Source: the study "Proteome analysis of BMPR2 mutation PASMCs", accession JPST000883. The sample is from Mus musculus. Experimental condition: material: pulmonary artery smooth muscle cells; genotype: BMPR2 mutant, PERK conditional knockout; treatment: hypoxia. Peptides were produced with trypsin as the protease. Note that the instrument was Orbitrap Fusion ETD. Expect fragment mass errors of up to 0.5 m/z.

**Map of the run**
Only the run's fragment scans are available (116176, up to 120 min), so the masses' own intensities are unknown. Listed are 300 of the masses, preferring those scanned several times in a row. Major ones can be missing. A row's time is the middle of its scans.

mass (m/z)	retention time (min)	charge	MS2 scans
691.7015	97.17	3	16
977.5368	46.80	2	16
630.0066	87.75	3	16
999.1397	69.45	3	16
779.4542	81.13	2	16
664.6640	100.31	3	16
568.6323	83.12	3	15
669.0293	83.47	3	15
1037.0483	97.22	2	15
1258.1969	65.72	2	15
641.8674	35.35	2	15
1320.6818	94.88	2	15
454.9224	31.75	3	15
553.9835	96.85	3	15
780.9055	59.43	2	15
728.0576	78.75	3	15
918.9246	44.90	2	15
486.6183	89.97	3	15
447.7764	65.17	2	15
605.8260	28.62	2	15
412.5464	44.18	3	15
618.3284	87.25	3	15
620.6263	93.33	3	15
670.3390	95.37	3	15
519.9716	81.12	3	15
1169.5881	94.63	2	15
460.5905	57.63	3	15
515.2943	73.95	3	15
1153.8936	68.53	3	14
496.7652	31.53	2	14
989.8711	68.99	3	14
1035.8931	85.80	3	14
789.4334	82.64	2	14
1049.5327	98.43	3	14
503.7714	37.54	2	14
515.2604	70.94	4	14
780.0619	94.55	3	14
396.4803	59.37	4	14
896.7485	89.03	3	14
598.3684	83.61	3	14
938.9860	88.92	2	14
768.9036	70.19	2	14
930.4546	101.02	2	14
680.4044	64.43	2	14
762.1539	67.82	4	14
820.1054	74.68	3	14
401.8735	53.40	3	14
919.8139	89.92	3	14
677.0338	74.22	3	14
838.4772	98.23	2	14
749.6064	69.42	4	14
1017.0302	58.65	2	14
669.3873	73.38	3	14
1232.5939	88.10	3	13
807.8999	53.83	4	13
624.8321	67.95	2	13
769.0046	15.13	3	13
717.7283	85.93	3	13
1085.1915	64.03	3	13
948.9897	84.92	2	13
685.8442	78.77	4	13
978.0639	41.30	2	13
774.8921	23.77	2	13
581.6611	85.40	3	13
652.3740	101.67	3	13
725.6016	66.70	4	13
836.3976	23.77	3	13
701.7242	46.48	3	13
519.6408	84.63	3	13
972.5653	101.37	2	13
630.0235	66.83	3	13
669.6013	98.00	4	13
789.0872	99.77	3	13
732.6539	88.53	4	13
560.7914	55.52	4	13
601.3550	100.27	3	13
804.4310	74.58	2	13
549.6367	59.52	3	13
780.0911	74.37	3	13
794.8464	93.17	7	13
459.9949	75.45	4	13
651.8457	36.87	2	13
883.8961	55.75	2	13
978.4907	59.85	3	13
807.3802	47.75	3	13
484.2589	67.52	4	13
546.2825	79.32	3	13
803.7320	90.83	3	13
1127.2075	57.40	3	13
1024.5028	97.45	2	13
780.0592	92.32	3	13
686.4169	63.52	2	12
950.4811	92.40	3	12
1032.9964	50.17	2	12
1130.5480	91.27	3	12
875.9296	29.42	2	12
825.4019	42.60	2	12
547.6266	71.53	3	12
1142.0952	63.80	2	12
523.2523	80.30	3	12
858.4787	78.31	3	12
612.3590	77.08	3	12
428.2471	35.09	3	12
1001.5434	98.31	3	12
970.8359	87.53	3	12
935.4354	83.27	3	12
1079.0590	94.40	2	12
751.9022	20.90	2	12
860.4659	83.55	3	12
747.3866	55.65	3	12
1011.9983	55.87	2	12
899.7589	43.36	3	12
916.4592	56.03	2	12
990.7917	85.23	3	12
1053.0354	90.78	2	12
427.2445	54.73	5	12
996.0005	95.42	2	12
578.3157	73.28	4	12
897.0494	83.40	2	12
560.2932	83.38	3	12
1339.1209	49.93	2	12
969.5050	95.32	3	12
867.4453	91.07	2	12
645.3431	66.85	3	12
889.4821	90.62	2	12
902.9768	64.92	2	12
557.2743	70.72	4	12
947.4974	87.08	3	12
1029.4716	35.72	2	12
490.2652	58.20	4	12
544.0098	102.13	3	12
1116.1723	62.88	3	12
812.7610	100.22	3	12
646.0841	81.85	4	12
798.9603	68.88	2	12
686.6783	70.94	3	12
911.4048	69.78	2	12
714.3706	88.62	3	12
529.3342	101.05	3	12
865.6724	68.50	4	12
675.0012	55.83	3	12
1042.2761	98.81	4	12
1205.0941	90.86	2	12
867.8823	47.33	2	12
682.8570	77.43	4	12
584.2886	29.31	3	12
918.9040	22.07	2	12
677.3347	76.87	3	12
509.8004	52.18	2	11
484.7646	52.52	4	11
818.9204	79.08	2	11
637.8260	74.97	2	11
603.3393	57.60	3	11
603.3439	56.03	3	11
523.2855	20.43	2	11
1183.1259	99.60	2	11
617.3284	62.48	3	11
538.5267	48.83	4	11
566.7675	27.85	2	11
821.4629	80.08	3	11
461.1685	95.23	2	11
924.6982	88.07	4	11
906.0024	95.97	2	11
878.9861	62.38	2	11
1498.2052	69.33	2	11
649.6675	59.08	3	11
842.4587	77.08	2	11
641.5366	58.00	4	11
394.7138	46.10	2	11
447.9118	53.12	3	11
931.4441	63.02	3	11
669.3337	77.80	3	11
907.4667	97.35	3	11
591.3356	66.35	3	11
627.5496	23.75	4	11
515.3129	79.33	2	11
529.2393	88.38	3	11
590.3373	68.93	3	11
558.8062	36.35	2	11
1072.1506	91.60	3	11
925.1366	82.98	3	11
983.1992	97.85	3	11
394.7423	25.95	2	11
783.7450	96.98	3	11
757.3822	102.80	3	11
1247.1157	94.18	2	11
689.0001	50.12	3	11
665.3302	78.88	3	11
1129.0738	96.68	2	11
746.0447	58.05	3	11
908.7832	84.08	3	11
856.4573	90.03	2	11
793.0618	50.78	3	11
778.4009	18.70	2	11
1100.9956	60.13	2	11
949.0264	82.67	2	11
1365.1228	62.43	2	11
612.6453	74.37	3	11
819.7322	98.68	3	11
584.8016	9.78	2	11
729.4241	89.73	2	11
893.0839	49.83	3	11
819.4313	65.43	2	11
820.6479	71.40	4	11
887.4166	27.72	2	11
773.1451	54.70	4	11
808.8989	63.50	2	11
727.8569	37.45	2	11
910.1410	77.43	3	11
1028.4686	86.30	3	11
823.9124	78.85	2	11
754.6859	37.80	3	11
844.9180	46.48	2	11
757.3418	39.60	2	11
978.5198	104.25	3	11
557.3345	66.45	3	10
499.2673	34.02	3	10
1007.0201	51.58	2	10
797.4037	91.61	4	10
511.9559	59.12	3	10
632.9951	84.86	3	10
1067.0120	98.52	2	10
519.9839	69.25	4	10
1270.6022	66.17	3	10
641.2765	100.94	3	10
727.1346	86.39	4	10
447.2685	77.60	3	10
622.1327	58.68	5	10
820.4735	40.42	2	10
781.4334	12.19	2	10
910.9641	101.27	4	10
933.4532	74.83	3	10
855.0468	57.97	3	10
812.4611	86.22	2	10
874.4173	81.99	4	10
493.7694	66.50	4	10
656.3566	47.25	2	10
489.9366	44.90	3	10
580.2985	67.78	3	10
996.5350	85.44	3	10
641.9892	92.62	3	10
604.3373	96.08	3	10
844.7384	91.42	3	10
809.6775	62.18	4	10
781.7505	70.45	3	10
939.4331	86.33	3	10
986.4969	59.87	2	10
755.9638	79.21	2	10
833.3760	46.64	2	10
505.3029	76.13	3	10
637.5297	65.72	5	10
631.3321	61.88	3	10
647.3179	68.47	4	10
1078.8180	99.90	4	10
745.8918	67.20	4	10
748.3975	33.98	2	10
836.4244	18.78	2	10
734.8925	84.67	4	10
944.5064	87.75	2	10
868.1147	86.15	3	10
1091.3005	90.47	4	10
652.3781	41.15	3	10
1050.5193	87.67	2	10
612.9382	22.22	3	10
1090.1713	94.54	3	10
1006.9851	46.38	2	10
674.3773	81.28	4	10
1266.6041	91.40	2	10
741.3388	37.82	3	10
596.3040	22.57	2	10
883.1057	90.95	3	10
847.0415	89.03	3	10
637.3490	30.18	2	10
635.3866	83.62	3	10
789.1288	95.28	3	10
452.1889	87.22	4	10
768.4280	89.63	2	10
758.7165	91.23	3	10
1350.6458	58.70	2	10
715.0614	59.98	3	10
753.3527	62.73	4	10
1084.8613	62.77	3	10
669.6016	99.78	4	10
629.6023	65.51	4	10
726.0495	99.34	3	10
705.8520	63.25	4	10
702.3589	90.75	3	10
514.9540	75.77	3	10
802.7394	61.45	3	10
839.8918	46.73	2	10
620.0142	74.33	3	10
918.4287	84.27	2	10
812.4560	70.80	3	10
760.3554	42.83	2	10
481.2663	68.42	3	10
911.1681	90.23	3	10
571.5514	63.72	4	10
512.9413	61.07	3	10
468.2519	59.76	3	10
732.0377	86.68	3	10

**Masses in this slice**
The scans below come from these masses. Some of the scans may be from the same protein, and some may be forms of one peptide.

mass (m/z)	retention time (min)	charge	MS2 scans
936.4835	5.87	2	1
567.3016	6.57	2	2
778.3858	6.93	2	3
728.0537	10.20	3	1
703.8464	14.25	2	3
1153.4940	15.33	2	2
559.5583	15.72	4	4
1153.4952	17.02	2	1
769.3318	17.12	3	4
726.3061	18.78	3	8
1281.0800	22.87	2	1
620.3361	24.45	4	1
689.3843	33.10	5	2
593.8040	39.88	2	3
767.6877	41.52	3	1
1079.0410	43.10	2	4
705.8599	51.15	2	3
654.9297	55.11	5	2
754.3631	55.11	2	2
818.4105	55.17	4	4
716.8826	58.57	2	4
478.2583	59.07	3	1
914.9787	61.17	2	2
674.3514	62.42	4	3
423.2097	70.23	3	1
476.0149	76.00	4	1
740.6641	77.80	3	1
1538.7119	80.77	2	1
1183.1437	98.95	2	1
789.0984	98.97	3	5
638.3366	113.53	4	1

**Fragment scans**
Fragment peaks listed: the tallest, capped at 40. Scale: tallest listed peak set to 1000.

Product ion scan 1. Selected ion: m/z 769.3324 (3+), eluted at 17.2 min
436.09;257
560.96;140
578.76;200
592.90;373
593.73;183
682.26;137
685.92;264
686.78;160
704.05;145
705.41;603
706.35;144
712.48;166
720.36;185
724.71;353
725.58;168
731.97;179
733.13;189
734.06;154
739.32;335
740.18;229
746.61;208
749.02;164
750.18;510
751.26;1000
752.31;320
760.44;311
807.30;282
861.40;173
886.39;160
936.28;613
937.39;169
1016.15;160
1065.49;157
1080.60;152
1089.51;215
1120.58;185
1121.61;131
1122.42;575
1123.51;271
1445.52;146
Fragment matches: {"436.09": "y3", "592.90": "b9++", "685.92": "b11++", "720.36": "y6", "750.18": "b12++", "807.30": "y7", "861.40": "b7", "886.39": "b15++", "936.28": "y8", "937.39": "y8 isotope", "1016.15": "b17++", "1065.49": "y9", "1080.60": "b18++ or y18-H2O++", "1089.51": "y18++", "1122.42": "y10", "1123.51": "y10 isotope", "1445.52": "y12"}
Assignment: KYRNPSN(+0.98)C(+57.02)YGEESNAVC(+57.02)EK, possible; or KYRN(+0.98)PSNC(+57.02)YGEESNAVC(+57.02)EK, possible
The doubt is over which residue is modified.
From: Alpha-2-macroglobulin (A2M, Q7SIH1, Bos taurus), a common contaminant

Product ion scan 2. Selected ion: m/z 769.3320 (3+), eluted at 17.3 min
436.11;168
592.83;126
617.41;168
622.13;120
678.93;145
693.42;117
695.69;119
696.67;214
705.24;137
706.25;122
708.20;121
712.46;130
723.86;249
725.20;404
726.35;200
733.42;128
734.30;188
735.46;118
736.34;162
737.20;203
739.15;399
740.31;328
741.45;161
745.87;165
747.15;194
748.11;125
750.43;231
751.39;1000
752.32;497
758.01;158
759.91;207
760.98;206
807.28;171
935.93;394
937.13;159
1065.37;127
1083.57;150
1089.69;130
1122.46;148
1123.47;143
Fragment matches: {"436.11": "y3", "592.83": "b9++", "750.43": "b12++", "807.28": "y7", "935.93": "b16++", "1065.37": "y9", "1089.69": "y18++", "1122.46": "y10"}
Assignment: KYRNPSN(+0.98)C(+57.02)YGEESNAVC(+57.02)EK, unlikely; or KYRN(+0.98)PSNC(+57.02)YGEESNAVC(+57.02)EK, unlikely
The doubt is over which residue is modified.
From: Alpha-2-macroglobulin (A2M, Q7SIH1, Bos taurus), a common contaminant, if the peptide is right

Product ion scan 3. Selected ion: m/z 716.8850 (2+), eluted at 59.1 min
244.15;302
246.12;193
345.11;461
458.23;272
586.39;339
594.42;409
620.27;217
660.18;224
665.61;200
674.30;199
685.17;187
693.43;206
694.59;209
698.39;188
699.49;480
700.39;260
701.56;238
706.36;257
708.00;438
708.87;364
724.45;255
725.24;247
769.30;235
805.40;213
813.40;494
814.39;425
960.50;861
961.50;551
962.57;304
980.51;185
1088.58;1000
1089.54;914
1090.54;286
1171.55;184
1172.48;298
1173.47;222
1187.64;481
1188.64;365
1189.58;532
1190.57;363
Fragment matches: {"244.15": "y2", "246.12": "b2", "345.11": "b3", "458.23": "y4", "586.39": "y5", "594.42": "y10++", "620.27": "b5", "660.18": "y11++", "699.49": "y6", "700.39": "y6 isotope", "708.00": "p-H2O++", "813.40": "y7", "960.50": "y8", "961.50": "y8 isotope", "1088.58": "y9", "1171.55": "b10-H2O", "1172.48": "b10-NH3", "1173.47": "b10-NH3 isotope", "1187.64": "y10", "1188.64": "y10 isotope", "1189.58": "b10", "1190.57": "b10 isotope"}
Assignment: NMVQFNLQTLPK, confident
From: Eukaryotic translation initiation factor 3 subunit D (Eif3d, O70194)

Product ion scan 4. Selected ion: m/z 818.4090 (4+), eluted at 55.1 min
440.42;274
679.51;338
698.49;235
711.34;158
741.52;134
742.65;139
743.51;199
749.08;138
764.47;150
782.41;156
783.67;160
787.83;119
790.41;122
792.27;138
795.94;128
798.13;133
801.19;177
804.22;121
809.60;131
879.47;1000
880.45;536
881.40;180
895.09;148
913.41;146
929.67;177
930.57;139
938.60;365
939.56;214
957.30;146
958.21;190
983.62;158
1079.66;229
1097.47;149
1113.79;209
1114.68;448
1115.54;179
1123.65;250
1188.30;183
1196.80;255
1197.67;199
Fragment matches: {"440.42": "y8++", "679.51": "b11++", "698.49": "y13++", "711.34": "y6", "764.47": "b13++ or y7-H2O", "782.41": "y7", "879.47": "y8", "880.45": "y8 isotope", "895.09": "b15++", "938.60": "b16++", "1079.66": "b19++", "1196.80": "b21++"}
Assignment: YEIEHC(+57.02)LANKVGLNFSPGQSFPASQAHLR, probable
From: Alpha-2-macroglobulin (A2M, Q7SIH1, Bos taurus), a common contaminant

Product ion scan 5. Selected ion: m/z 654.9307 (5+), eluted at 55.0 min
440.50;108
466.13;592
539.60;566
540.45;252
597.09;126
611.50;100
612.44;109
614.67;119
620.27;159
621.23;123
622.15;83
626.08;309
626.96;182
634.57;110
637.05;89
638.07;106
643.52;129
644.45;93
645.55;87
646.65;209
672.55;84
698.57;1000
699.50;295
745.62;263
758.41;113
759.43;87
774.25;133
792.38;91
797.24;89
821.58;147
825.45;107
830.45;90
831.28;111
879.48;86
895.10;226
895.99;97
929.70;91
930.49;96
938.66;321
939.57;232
The same neutral mass as scan 4, in a different charge state and at about the same time. Recurring here: that scan's b15++, b16++, y8 and y13++.
Fragment matches: {"626.08": "b16+++", "698.57": "y13++", "821.58": "b14++", "879.48": "y8", "895.10": "b15++", "938.66": "b16++"}
Assignment: YEIEHC(+57.02)LANKVGLNFSPGQSFPASQAHLR, probable
From: Alpha-2-macroglobulin (A2M, Q7SIH1, Bos taurus), a common contaminant

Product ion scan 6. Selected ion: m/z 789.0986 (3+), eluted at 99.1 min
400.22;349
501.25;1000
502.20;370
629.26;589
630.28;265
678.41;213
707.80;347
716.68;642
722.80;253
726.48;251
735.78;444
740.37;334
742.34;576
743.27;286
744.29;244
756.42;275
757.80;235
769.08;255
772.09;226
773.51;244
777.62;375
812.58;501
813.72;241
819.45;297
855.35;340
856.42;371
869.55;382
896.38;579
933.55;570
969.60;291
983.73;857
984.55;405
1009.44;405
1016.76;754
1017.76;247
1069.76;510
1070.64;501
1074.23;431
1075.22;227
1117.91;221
Fragment matches: {"400.22": "y3", "501.25": "y4", "502.20": "y4 isotope", "629.26": "y5", "630.28": "y5 isotope", "726.48": "y12-H2O++", "735.78": "y12++", "740.37": "b7", "742.34": "y6", "743.27": "y6 isotope", "812.58": "b15++", "855.35": "y7", "896.38": "b9", "983.73": "b18++", "1009.44": "b10"}
Assignment: LSDPVDLGVISDWLLLQTPQR, probable
From: Low affinity immunoglobulin gamma Fc region receptor III (Fcgr3, P08508)

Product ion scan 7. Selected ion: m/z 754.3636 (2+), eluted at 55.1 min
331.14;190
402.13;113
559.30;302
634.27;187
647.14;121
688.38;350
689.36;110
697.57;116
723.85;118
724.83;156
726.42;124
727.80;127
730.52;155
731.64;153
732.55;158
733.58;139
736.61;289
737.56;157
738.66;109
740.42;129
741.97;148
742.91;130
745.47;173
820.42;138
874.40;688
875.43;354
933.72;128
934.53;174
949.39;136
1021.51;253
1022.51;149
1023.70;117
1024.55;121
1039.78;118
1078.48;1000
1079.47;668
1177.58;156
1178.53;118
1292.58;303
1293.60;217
Fragment matches: {"331.14": "b3", "402.13": "a4", "559.30": "y5", "634.27": "b6", "688.38": "y6", "689.36": "y6 isotope", "745.47": "p-H2O++", "820.42": "b7", "874.40": "y7", "875.43": "y7 isotope", "949.39": "b8", "1021.51": "y8", "1022.51": "y8 isotope", "1078.48": "y9", "1079.47": "y9 isotope", "1177.58": "y10", "1178.53": "y10 isotope", "1292.58": "y11", "1293.60": "y11 isotope"}
Assignment: SQDVGFWEGEVVR, confident
From: LIM domain and actin-binding protein 1 (Lima1, Q9ERG0)

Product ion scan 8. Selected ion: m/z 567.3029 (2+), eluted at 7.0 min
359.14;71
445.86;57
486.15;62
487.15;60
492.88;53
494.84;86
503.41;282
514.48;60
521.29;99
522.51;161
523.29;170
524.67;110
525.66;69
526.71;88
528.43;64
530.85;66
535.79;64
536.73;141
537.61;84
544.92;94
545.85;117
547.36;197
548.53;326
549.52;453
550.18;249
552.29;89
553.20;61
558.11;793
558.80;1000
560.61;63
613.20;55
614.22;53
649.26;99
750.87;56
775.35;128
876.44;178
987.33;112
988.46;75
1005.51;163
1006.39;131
Fragment matches: {"503.41": "y8++", "521.29": "y4", "558.11": "p-H2O++", "613.20": "b5", "649.26": "y5", "876.44": "y7", "987.33": "b8", "1005.51": "y8", "1006.39": "y8 isotope"}
Assignment: KENIKENMK, probable
From: Cytosolic phospholipase A2 (Pla2g4a, P47713)

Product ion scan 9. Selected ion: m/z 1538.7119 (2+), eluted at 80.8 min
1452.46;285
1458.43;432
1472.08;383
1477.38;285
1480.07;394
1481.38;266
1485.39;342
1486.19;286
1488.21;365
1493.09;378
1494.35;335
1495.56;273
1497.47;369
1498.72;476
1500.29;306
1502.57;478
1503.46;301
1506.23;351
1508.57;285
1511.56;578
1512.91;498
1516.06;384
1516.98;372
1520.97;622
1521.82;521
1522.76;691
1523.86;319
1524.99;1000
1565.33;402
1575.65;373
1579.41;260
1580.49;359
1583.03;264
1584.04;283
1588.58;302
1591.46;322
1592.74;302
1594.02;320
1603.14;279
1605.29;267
Fragment matches: none
Assignment: no confident match

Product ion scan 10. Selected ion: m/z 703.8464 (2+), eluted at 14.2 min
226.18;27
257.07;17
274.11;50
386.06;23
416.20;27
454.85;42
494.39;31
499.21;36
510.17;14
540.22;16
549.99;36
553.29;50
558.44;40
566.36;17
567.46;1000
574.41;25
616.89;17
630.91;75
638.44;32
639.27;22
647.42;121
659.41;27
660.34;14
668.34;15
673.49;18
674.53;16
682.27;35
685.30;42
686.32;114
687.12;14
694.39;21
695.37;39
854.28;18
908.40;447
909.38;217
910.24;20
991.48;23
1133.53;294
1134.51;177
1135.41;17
Fragment matches: {"274.11": "b2", "416.20": "y3", "454.85": "y7++", "499.21": "b4", "553.29": "y4", "558.44": "y9-H2O++", "567.46": "y9++", "630.91": "b10++", "638.44": "y10-H2O++", "647.42": "y10++", "682.27": "y5", "908.40": "y7", "909.38": "y7 isotope", "991.48": "b8", "1133.53": "y9", "1134.51": "y9 isotope"}
Assignment: IC(+57.02)PQPEEHRIQ, confident
From: Alpha-2-macroglobulin (A2M, Q7SIH1, Bos taurus), a common contaminant

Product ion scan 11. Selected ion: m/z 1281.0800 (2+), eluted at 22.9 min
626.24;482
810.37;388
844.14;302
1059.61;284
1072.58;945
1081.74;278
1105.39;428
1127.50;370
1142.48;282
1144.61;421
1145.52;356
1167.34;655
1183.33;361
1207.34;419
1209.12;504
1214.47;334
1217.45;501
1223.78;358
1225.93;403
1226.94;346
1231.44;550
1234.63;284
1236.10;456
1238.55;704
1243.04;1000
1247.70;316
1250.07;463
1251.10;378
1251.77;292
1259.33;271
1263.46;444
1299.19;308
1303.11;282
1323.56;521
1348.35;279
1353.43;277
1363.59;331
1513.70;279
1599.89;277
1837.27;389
Fragment matches: {"626.24": "b6", "810.37": "y8", "1072.58": "b20++", "1238.55": "y11", "1323.56": "b13", "1353.43": "y12"}
Assignment: AVGRLEAVSHTSDMHC(+57.02)GYGDSPSK, probable
From: Adenylyl cyclase-associated protein 1 (Cap1, P40124)

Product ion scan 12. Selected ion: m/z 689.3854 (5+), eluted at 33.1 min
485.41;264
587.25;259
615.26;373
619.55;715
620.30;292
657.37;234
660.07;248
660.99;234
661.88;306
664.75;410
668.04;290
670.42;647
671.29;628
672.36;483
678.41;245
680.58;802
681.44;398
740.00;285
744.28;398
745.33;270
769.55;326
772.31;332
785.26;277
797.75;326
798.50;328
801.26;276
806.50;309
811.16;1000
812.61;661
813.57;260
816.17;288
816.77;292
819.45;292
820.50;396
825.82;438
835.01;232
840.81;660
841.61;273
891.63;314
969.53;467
Fragment matches: {"485.41": "y9++", "740.00": "b22+++", "772.31": "b8", "801.26": "y7", "969.53": "y9"}
Assignment: SGPKPFSAPKPQTSPSPKPATKKEPALLELEGK, probable
From: Adenylyl cyclase-associated protein 1 (Cap1, P40124)

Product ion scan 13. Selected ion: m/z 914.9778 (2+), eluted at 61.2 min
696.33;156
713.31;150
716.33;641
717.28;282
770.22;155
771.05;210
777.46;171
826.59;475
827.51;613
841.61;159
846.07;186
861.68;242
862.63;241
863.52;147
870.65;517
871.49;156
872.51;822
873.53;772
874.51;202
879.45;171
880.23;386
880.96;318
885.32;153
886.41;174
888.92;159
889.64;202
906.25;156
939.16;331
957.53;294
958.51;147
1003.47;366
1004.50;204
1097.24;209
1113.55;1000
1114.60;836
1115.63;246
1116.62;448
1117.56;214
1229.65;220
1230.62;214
Fragment matches: {"696.33": "b7-NH3", "713.31": "b7", "716.33": "y7", "717.28": "y7 isotope", "826.59": "b8", "870.65": "b16++ or y16-H2O++", "872.51": "y8", "879.45": "y16++", "906.25": "p-H2O++", "957.53": "b9", "958.51": "b9 isotope", "1003.47": "y9", "1004.50": "y9 isotope", "1113.55": "b10", "1114.60": "b10 isotope", "1116.62": "y10", "1117.56": "y10 isotope", "1229.65": "y11", "1230.62": "y11 isotope"}
Assignment: AVDQSVLLMRPEAELSA, confident
From: Alpha-2-macroglobulin (A2M, Q7SIH1, Bos taurus), a common contaminant

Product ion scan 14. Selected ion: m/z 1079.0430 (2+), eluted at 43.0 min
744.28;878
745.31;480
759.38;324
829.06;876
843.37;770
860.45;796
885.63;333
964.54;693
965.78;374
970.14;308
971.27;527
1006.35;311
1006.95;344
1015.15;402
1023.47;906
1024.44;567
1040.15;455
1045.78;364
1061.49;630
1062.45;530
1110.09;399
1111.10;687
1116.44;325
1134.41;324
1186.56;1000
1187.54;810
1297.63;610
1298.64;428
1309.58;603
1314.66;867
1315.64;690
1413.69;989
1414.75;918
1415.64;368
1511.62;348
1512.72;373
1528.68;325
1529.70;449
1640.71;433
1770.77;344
Fragment matches: {"744.28": "b7", "745.31": "b7 isotope", "759.38": "y6", "829.06": "y13++", "843.37": "b8", "860.45": "y7", "1023.47": "y8", "1024.44": "y8 isotope", "1134.41": "b10", "1186.56": "y9", "1187.54": "y9 isotope", "1297.63": "b11", "1298.64": "b11 isotope", "1314.66": "y10", "1315.64": "y10 isotope", "1413.69": "y11", "1414.75": "y11 isotope", "1511.62": "b13", "1512.72": "b13 isotope", "1528.68": "y12", "1640.71": "b14"}
Assignment: (+42.01)-AGQSDKDVKYYTLEEIQK, confident
From: Cytochrome b5 (Cyb5a, P56395)

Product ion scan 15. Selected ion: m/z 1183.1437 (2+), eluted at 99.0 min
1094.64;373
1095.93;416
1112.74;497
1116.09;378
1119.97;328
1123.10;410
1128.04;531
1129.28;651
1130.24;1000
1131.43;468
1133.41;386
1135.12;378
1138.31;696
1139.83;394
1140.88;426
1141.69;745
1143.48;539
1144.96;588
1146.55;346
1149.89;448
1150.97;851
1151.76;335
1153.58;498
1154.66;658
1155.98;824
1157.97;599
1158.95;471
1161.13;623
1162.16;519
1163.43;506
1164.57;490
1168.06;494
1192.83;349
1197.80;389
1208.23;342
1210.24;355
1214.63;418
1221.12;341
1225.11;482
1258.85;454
Fragment matches: {"1154.66": "y9"}
Assignment: LSDPVDLGVISDWLLLQTPQR, possible
From: Low affinity immunoglobulin gamma Fc region receptor III (Fcgr3, P08508), if the peptide is right

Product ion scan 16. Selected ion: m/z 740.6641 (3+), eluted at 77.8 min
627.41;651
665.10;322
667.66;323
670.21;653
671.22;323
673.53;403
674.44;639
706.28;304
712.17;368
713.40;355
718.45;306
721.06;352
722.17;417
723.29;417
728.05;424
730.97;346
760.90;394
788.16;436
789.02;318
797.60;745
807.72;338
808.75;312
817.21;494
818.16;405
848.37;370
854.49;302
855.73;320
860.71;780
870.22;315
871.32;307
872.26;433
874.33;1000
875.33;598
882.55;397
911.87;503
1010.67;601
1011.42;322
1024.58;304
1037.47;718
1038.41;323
Fragment matches: {"670.21": "y6", "671.22": "y6 isotope", "706.28": "y12++", "817.21": "y7", "874.33": "y8", "875.33": "y8 isotope", "1010.67": "y17++", "1037.47": "y9 or b18++"}
Assignment: SLPMGC(+57.02)YFNIYGFGSSYEK, probable
From: von Willebrand factor A domain-containing protein 5A (Vwa5a, Q99KC8)

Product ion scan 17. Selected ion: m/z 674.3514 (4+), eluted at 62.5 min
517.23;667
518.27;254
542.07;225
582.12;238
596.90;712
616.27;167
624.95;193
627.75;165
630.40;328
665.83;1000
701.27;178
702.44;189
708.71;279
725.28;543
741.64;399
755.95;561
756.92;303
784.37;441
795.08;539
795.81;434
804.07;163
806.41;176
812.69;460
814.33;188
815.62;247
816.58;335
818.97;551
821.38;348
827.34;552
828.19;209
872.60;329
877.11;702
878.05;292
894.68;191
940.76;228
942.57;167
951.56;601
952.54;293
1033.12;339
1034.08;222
Fragment matches: none
Assignment: no peptide assigned

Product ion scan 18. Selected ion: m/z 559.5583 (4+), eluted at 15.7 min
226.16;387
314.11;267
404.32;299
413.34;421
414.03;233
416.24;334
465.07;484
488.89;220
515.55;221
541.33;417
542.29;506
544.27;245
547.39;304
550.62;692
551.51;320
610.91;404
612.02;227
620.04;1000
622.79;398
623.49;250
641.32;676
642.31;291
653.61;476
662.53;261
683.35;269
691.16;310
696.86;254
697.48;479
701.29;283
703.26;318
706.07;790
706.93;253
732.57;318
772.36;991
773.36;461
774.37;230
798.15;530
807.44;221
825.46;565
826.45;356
Fragment matches: {"416.24": "y4", "488.89": "y14+++", "544.27": "y5", "620.04": "y12++", "622.79": "y18+++", "623.49": "y6-H2O", "641.32": "y6", "642.31": "y6 isotope", "662.53": "b13++", "683.35": "b7-H2O", "696.86": "b14-H2O++", "701.29": "b7", "706.07": "b14++", "732.57": "y14++", "772.36": "b8", "773.36": "b8 isotope", "798.15": "b16++", "807.44": "y8-H2O", "825.46": "y8", "826.45": "y8 isotope"}
Assignment: SGPKPFSAPKPQTSPSPKPATK, confident
From: Adenylyl cyclase-associated protein 1 (Cap1, P40124)

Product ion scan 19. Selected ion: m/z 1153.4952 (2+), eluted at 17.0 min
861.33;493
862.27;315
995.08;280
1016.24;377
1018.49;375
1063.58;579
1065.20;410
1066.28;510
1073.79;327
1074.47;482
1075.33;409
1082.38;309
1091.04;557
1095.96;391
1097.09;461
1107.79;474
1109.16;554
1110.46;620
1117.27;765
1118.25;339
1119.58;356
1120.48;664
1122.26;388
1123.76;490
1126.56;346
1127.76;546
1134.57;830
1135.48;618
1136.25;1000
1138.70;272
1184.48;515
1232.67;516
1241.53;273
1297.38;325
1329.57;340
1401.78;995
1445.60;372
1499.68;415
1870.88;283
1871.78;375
Fragment matches: {"861.33": "b7", "862.27": "b7 isotope", "1065.20": "y9", "1122.26": "y10", "1184.48": "b9", "1241.53": "b10", "1445.60": "y12", "1499.68": "b12", "1870.88": "b16", "1871.78": "b16 isotope"}
Assignment: KYRNPSN(+0.98)C(+57.02)YGEESNAVC(+57.02)EK, likely; or KYRN(+0.98)PSNC(+57.02)YGEESNAVC(+57.02)EK, unlikely
The doubt is over which residue is modified.
From: Alpha-2-macroglobulin (A2M, Q7SIH1, Bos taurus), a common contaminant

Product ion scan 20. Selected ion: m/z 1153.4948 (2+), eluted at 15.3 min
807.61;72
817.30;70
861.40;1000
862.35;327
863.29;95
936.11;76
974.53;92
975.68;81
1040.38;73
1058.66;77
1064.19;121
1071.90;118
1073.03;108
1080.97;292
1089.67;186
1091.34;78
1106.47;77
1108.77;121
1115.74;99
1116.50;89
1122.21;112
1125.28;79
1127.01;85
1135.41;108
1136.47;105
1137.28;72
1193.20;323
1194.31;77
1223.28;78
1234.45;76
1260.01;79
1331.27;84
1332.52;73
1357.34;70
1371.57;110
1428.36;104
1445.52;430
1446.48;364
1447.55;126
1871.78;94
Fragment matches: {"861.40": "b7", "862.35": "b7 isotope", "1089.67": "y18++", "1122.21": "y10", "1428.36": "y12-NH3", "1445.52": "y12", "1446.48": "y12 isotope"}
Assignment: KYRNPSN(+0.98)C(+57.02)YGEESNAVC(+57.02)EK, likely
From: Alpha-2-macroglobulin (A2M, Q7SIH1, Bos taurus), a common contaminant, if the peptide is right

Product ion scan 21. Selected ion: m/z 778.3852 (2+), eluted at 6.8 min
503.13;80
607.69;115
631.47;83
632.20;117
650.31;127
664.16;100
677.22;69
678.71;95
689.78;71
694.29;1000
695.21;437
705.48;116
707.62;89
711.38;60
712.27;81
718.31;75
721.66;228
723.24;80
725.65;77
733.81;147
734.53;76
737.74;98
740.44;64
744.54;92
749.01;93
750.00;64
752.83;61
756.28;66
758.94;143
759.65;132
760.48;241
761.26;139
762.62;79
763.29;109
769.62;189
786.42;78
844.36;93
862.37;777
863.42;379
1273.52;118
Fragment matches: {"650.31": "y6-H2O", "677.22": "b8-NH3", "694.29": "b8", "695.21": "b8 isotope", "705.48": "b15++", "721.66": "y14++", "769.62": "p-H2O++", "844.36": "y8-H2O", "862.37": "y8", "863.42": "y8 isotope"}
Assignment: GGGPGPRDPPPGETHK, probable
From: Ras-related protein R-Ras (Rras, P10833)

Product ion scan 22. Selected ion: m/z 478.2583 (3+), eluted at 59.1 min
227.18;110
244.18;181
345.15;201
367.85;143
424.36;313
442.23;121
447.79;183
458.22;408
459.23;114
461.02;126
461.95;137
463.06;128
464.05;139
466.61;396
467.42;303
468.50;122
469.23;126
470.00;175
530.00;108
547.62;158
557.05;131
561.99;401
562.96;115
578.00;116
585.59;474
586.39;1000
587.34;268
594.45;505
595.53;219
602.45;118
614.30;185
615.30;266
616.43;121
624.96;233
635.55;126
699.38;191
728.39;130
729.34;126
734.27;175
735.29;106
The same neutral mass as scan 3, at another charge and at about the same time. Shared peaks include that scan's b3, y2, y4, y5, y6 and y10++.
Fragment matches: {"244.18": "y2", "345.15": "b3", "367.85": "b6++", "424.36": "b7++", "458.22": "y4", "459.23": "y4 isotope", "586.39": "y5", "587.34": "y5 isotope", "594.45": "y10++", "699.38": "y6", "734.27": "b6", "735.29": "b6 isotope"}
Assignment: NMVQFNLQTLPK, confident
From: Eukaryotic translation initiation factor 3 subunit D (Eif3d, O70194)

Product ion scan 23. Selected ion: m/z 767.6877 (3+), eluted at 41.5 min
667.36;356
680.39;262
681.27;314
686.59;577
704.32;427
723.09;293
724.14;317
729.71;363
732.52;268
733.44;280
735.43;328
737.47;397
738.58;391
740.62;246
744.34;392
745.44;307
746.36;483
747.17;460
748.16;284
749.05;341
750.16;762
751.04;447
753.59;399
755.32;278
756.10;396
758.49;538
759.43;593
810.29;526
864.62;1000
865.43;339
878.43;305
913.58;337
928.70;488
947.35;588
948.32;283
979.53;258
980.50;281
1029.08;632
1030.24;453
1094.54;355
Fragment matches: {"746.36": "b13++", "810.29": "y7", "864.62": "y15++", "928.70": "y16++", "947.35": "y8", "948.32": "y8 isotope", "1029.08": "y18++", "1094.54": "y9 or y19++"}
Assignment: LMNSKGEYQGVFHC(+57.02)AMETAK, probable
From: Mitochondrial dicarboxylate carrier (Slc25a10, Q9QZD8)

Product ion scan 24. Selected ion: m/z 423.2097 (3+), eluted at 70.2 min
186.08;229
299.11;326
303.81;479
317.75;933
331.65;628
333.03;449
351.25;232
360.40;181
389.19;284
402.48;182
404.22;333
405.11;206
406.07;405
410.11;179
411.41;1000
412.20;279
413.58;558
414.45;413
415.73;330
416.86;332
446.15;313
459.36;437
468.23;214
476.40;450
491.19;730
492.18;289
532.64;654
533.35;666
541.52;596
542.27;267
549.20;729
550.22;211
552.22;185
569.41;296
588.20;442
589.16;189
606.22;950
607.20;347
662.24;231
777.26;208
Fragment matches: {"186.08": "b2", "299.11": "b3", "303.81": "y5++", "331.65": "b6++", "333.03": "y2", "351.25": "y6-H2O++", "360.40": "y6++", "389.19": "b7++", "404.22": "y3", "446.15": "b4", "459.36": "b9-H2O++", "468.23": "b9++", "491.19": "y4", "492.18": "y4 isotope", "541.52": "y9++", "549.20": "b5", "550.22": "b5 isotope", "552.22": "b10-H2O++", "606.22": "y5", "607.20": "y5 isotope", "662.24": "b6", "777.26": "b7"}
Assignment: NALFCLDSAWK, confident
From: Alpha-2-macroglobulin (A2M, Q7SIH1, Bos taurus), a common contaminant

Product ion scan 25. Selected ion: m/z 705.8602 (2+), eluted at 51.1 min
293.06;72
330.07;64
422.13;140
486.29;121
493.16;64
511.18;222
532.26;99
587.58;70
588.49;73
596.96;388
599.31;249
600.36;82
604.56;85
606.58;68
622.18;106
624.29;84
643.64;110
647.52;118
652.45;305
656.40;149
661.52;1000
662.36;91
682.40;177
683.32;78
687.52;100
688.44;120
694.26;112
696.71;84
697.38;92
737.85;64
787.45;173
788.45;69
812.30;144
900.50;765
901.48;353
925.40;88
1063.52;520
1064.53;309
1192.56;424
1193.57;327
Fragment matches: {"330.07": "y3-H2O", "486.29": "b4", "493.16": "y4-H2O", "511.18": "y4", "532.26": "b9++", "596.96": "b10++", "599.31": "b5", "600.36": "b5 isotope", "624.29": "y5", "661.52": "b11++", "682.40": "b6-H2O", "696.71": "p-H2O++", "787.45": "b7", "788.45": "b7 isotope", "812.30": "y7", "900.50": "b8", "901.48": "b8 isotope", "925.40": "y8", "1063.52": "b9", "1064.53": "b9 isotope", "1192.56": "b10", "1193.57": "b10 isotope"}
Assignment: RTEVLTSLYEEA, confident
From: Alpha-2-macroglobulin (A2M, Q7SIH1, Bos taurus), a common contaminant

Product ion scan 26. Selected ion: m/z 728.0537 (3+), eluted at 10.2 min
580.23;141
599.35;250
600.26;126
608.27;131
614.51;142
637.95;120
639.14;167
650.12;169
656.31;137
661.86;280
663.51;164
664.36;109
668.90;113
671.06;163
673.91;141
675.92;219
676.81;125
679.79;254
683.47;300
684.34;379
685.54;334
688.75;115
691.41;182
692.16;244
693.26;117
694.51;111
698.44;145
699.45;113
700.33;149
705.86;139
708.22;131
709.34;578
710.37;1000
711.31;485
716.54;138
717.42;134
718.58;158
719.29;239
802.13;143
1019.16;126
Fragment matches: {"580.23": "b5", "802.13": "y13++"}
Assignment: KAHQDIHTQLQDVKQQHK, unlikely
From: a variant or close relative of Golgi integral membrane protein 4 (Golim4, Q8BXA1), if the peptide is right

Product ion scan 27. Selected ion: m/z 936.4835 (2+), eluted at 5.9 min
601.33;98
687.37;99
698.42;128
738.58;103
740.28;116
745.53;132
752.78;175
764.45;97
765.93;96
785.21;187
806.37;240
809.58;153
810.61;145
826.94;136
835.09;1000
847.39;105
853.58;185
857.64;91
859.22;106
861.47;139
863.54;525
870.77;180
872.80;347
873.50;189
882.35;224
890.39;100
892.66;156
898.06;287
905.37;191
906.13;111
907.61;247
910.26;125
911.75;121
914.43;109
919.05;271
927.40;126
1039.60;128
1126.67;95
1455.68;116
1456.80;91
Fragment matches: {"601.33": "b5", "835.09": "b15++", "863.54": "b16++ or y16-H2O++", "872.80": "y16++", "907.61": "b8-H2O", "927.40": "p-H2O++", "1455.68": "b13", "1456.80": "b13 isotope"}
Assignment: KQTENARPSGEKENVGK, probable
From: LIM domain and actin-binding protein 1 (Lima1, Q9ERG0)

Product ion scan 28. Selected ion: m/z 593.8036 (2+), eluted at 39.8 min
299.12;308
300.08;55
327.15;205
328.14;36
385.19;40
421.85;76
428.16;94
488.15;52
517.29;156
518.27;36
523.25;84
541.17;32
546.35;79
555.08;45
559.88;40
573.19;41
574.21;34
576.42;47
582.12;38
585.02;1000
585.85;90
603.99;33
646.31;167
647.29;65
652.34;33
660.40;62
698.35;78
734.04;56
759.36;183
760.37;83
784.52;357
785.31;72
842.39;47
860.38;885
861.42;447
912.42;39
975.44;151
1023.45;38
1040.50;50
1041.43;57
Compared with scan 14, this peptide measures about 970.48 Da lighter. Shared peaks include scan 14's y6 and y7. Shifted by that mass: that scan's b11 to 327.15 (b2 here), b13 to 541.17 (b4 here).
Fragment matches: {"299.12": "a2", "327.15": "b2", "428.16": "b3", "517.29": "y4", "518.27": "y4 isotope", "523.25": "b4-H2O", "541.17": "b4", "585.02": "p-H2O++", "646.31": "y5", "647.29": "y5 isotope", "652.34": "b5-H2O", "759.36": "y6", "760.37": "y6 isotope", "842.39": "y7-H2O", "860.38": "y7", "861.42": "y7 isotope", "912.42": "b7", "1040.50": "b8"}
Assignment: YYTLEEIQK, confident
From: Cytochrome b5 (Cyb5a, P56395)

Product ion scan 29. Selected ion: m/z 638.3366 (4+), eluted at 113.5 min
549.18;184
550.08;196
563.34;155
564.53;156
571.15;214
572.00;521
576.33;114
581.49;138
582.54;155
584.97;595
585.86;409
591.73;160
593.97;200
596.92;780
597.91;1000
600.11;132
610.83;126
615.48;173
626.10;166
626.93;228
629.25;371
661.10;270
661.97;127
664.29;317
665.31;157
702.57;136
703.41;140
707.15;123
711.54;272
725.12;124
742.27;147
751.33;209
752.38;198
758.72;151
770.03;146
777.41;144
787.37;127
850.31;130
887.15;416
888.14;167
Fragment matches: {"563.34": "y5", "661.10": "y13++", "664.29": "y6", "665.31": "y6 isotope", "711.54": "y14++", "777.41": "y7", "787.37": "b7", "887.15": "b17++"}
Assignment: IQEEGTEVELTGKGATEITTTITK selected as M+1, probable
From: Alpha-2-macroglobulin (A2M, Q7SIH1, Bos taurus), a common contaminant

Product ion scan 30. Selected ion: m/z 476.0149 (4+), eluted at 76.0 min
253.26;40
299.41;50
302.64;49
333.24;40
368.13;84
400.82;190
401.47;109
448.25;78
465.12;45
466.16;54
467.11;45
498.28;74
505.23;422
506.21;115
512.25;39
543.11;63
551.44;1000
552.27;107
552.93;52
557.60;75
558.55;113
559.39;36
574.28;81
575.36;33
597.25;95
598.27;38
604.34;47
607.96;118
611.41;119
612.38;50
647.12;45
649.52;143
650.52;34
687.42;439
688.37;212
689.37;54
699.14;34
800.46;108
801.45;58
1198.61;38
Fragment matches: {"253.26": "y5++", "302.64": "y6++", "333.24": "y3", "400.82": "b7++", "448.25": "y4", "505.23": "y5", "506.21": "y5 isotope", "551.44": "y11++", "574.28": "b5", "575.36": "b5 isotope", "604.34": "y6", "607.96": "y12++", "649.52": "b12++", "687.42": "b6", "688.37": "b6 isotope", "699.14": "b13++", "800.46": "b7", "801.45": "b7 isotope", "1198.61": "b11"}
Assignment: LLIYAILPDGEVVGDSAR, probable
From: Alpha-2-macroglobulin (A2M, Q7SIH1, Bos taurus), a common contaminant

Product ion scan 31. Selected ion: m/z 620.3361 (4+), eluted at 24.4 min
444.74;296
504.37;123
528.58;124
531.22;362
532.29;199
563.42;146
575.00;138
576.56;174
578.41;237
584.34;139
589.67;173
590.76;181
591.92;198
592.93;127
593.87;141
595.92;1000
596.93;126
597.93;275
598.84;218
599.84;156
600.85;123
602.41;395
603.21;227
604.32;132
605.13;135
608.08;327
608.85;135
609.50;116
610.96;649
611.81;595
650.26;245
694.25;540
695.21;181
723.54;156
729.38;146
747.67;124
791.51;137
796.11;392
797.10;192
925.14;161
Fragment matches: {"444.74": "b10++", "531.22": "y7", "595.92": "y19+++", "694.25": "b8", "695.21": "b8 isotope", "729.38": "y9", "747.67": "y16++", "791.51": "b9", "796.11": "y17++", "925.14": "b19++"}
Assignment: GGGPGPRDPPPGETHKLVVVGGGGVGK, probable
From: Ras-related protein R-Ras (Rras, P10833)

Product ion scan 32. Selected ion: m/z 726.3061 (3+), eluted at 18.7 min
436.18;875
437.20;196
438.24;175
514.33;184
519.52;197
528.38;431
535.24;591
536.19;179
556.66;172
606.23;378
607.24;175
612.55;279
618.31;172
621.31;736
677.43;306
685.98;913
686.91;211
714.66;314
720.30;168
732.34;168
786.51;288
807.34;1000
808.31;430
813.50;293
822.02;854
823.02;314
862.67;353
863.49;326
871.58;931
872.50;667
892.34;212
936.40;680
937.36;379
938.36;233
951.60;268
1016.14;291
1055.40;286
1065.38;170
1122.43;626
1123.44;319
Fragment matches: {"436.18": "y3", "437.20": "y3 isotope", "528.38": "b8++", "535.24": "y4", "536.19": "y4 isotope", "556.66": "b9++", "606.23": "y5", "607.24": "y5 isotope", "618.31": "b5", "621.31": "b10++", "685.98": "b11++", "720.30": "y6", "732.34": "b6", "786.51": "b13++", "807.34": "y7", "808.31": "y7 isotope", "822.02": "b14++", "871.58": "b15++", "892.34": "b7", "936.40": "y8", "937.36": "y8 isotope", "951.60": "b16++", "1016.14": "b17++", "1055.40": "b8", "1065.38": "y9", "1122.43": "y10", "1123.44": "y10 isotope"}
Assignment: YRNPSNC(+57.02)YGEESNAVC(+57.02)EK, confident
From: Alpha-2-macroglobulin (A2M, Q7SIH1, Bos taurus), a common contaminant

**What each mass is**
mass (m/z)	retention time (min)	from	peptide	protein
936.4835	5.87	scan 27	KQTENARPSGEKENVGK	Lima1
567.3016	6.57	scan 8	KENIKENMK	Pla2g4a
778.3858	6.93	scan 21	GGGPGPRDPPPGETHK	Rras
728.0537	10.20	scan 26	KAHQDIHTQLQDVKQQHK (only a guess)	a variant or close relative of Golim4, if the peptide is right
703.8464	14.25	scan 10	IC(+57.02)PQPEEHRIQ	A2M of Bos taurus, a contaminant
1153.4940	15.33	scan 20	KYRNPSN(+0.98)C(+57.02)YGEESNAVC(+57.02)EK (uncertain)	A2M of Bos taurus, a contaminant, if the peptide is right
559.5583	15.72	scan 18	SGPKPFSAPKPQTSPSPKPATK	Cap1
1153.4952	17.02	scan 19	KYRNPSN(+0.98)C(+57.02)YGEESNAVC(+57.02)EK (site uncertain)	A2M of Bos taurus, a contaminant
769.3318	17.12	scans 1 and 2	KYRNPSN(+0.98)C(+57.02)YGEESNAVC(+57.02)EK (site uncertain)	A2M of Bos taurus, a contaminant
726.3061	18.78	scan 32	YRNPSNC(+57.02)YGEESNAVC(+57.02)EK	A2M of Bos taurus, a contaminant
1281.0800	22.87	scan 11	AVGRLEAVSHTSDMHC(+57.02)GYGDSPSK	Cap1
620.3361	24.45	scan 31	GGGPGPRDPPPGETHKLVVVGGGGVGK	Rras
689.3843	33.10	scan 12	SGPKPFSAPKPQTSPSPKPATKKEPALLELEGK	Cap1
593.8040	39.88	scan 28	YYTLEEIQK	Cyb5a
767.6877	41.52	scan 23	LMNSKGEYQGVFHC(+57.02)AMETAK	Slc25a10
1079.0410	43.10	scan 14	(+42.01)-AGQSDKDVKYYTLEEIQK	Cyb5a
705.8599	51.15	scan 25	RTEVLTSLYEEA	A2M of Bos taurus, a contaminant
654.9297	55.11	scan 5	YEIEHC(+57.02)LANKVGLNFSPGQSFPASQAHLR	A2M of Bos taurus, a contaminant
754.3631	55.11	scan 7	SQDVGFWEGEVVR	Lima1
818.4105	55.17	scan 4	YEIEHC(+57.02)LANKVGLNFSPGQSFPASQAHLR	A2M of Bos taurus, a contaminant
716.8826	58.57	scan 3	NMVQFNLQTLPK	Eif3d
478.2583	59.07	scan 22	NMVQFNLQTLPK	Eif3d
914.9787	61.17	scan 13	AVDQSVLLMRPEAELSA	A2M of Bos taurus, a contaminant
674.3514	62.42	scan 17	no label	-
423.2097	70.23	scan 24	NALFCLDSAWK	A2M of Bos taurus, a contaminant
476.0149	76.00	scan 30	LLIYAILPDGEVVGDSAR	A2M of Bos taurus, a contaminant
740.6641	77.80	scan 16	SLPMGC(+57.02)YFNIYGFGSSYEK	Vwa5a
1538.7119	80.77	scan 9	no label	-
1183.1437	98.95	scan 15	LSDPVDLGVISDWLLLQTPQR (uncertain)	Fcgr3, if the peptide is right
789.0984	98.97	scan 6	LSDPVDLGVISDWLLLQTPQR	Fcgr3
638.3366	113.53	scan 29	IQEEGTEVELTGKGATEITTTITK selected as M+1	A2M of Bos taurus, a contaminant

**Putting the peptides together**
- Scans 1, 4, 5, 10, 13, 19, 24, 25, 29, 30 and 32: 9 peptides of Alpha-2-macroglobulin (A2M, Q7SIH1, Bos taurus), a common contaminant. These scans cover residues 271-289, 326-349, 540-586, 599-615, 690-700, 1160-1170 and 1200-1211 of its 1510 residues. Scans 2 and 20 may belong here too.
- Scans 7 and 27: 2 peptides of LIM domain and actin-binding protein 1 (Lima1, Q9ERG0). These scans cover residues 633-649 and 720-732 of its 753 residues.
- Scans 11, 12 and 18: 3 peptides of Adenylyl cyclase-associated protein 1 (Cap1, P40124). These scans cover residues 14-37 and 294-326 of its 474 residues.
- Scans 14 and 28: 2 peptides of Cytochrome b5 (Cyb5a, P56395). These scans cover residues 2-19 of its 134 residues.
- Scans 21 and 31: 2 peptides of Ras-related protein R-Ras (Rras, P10833). These scans cover residues 16-42 of its 218 residues.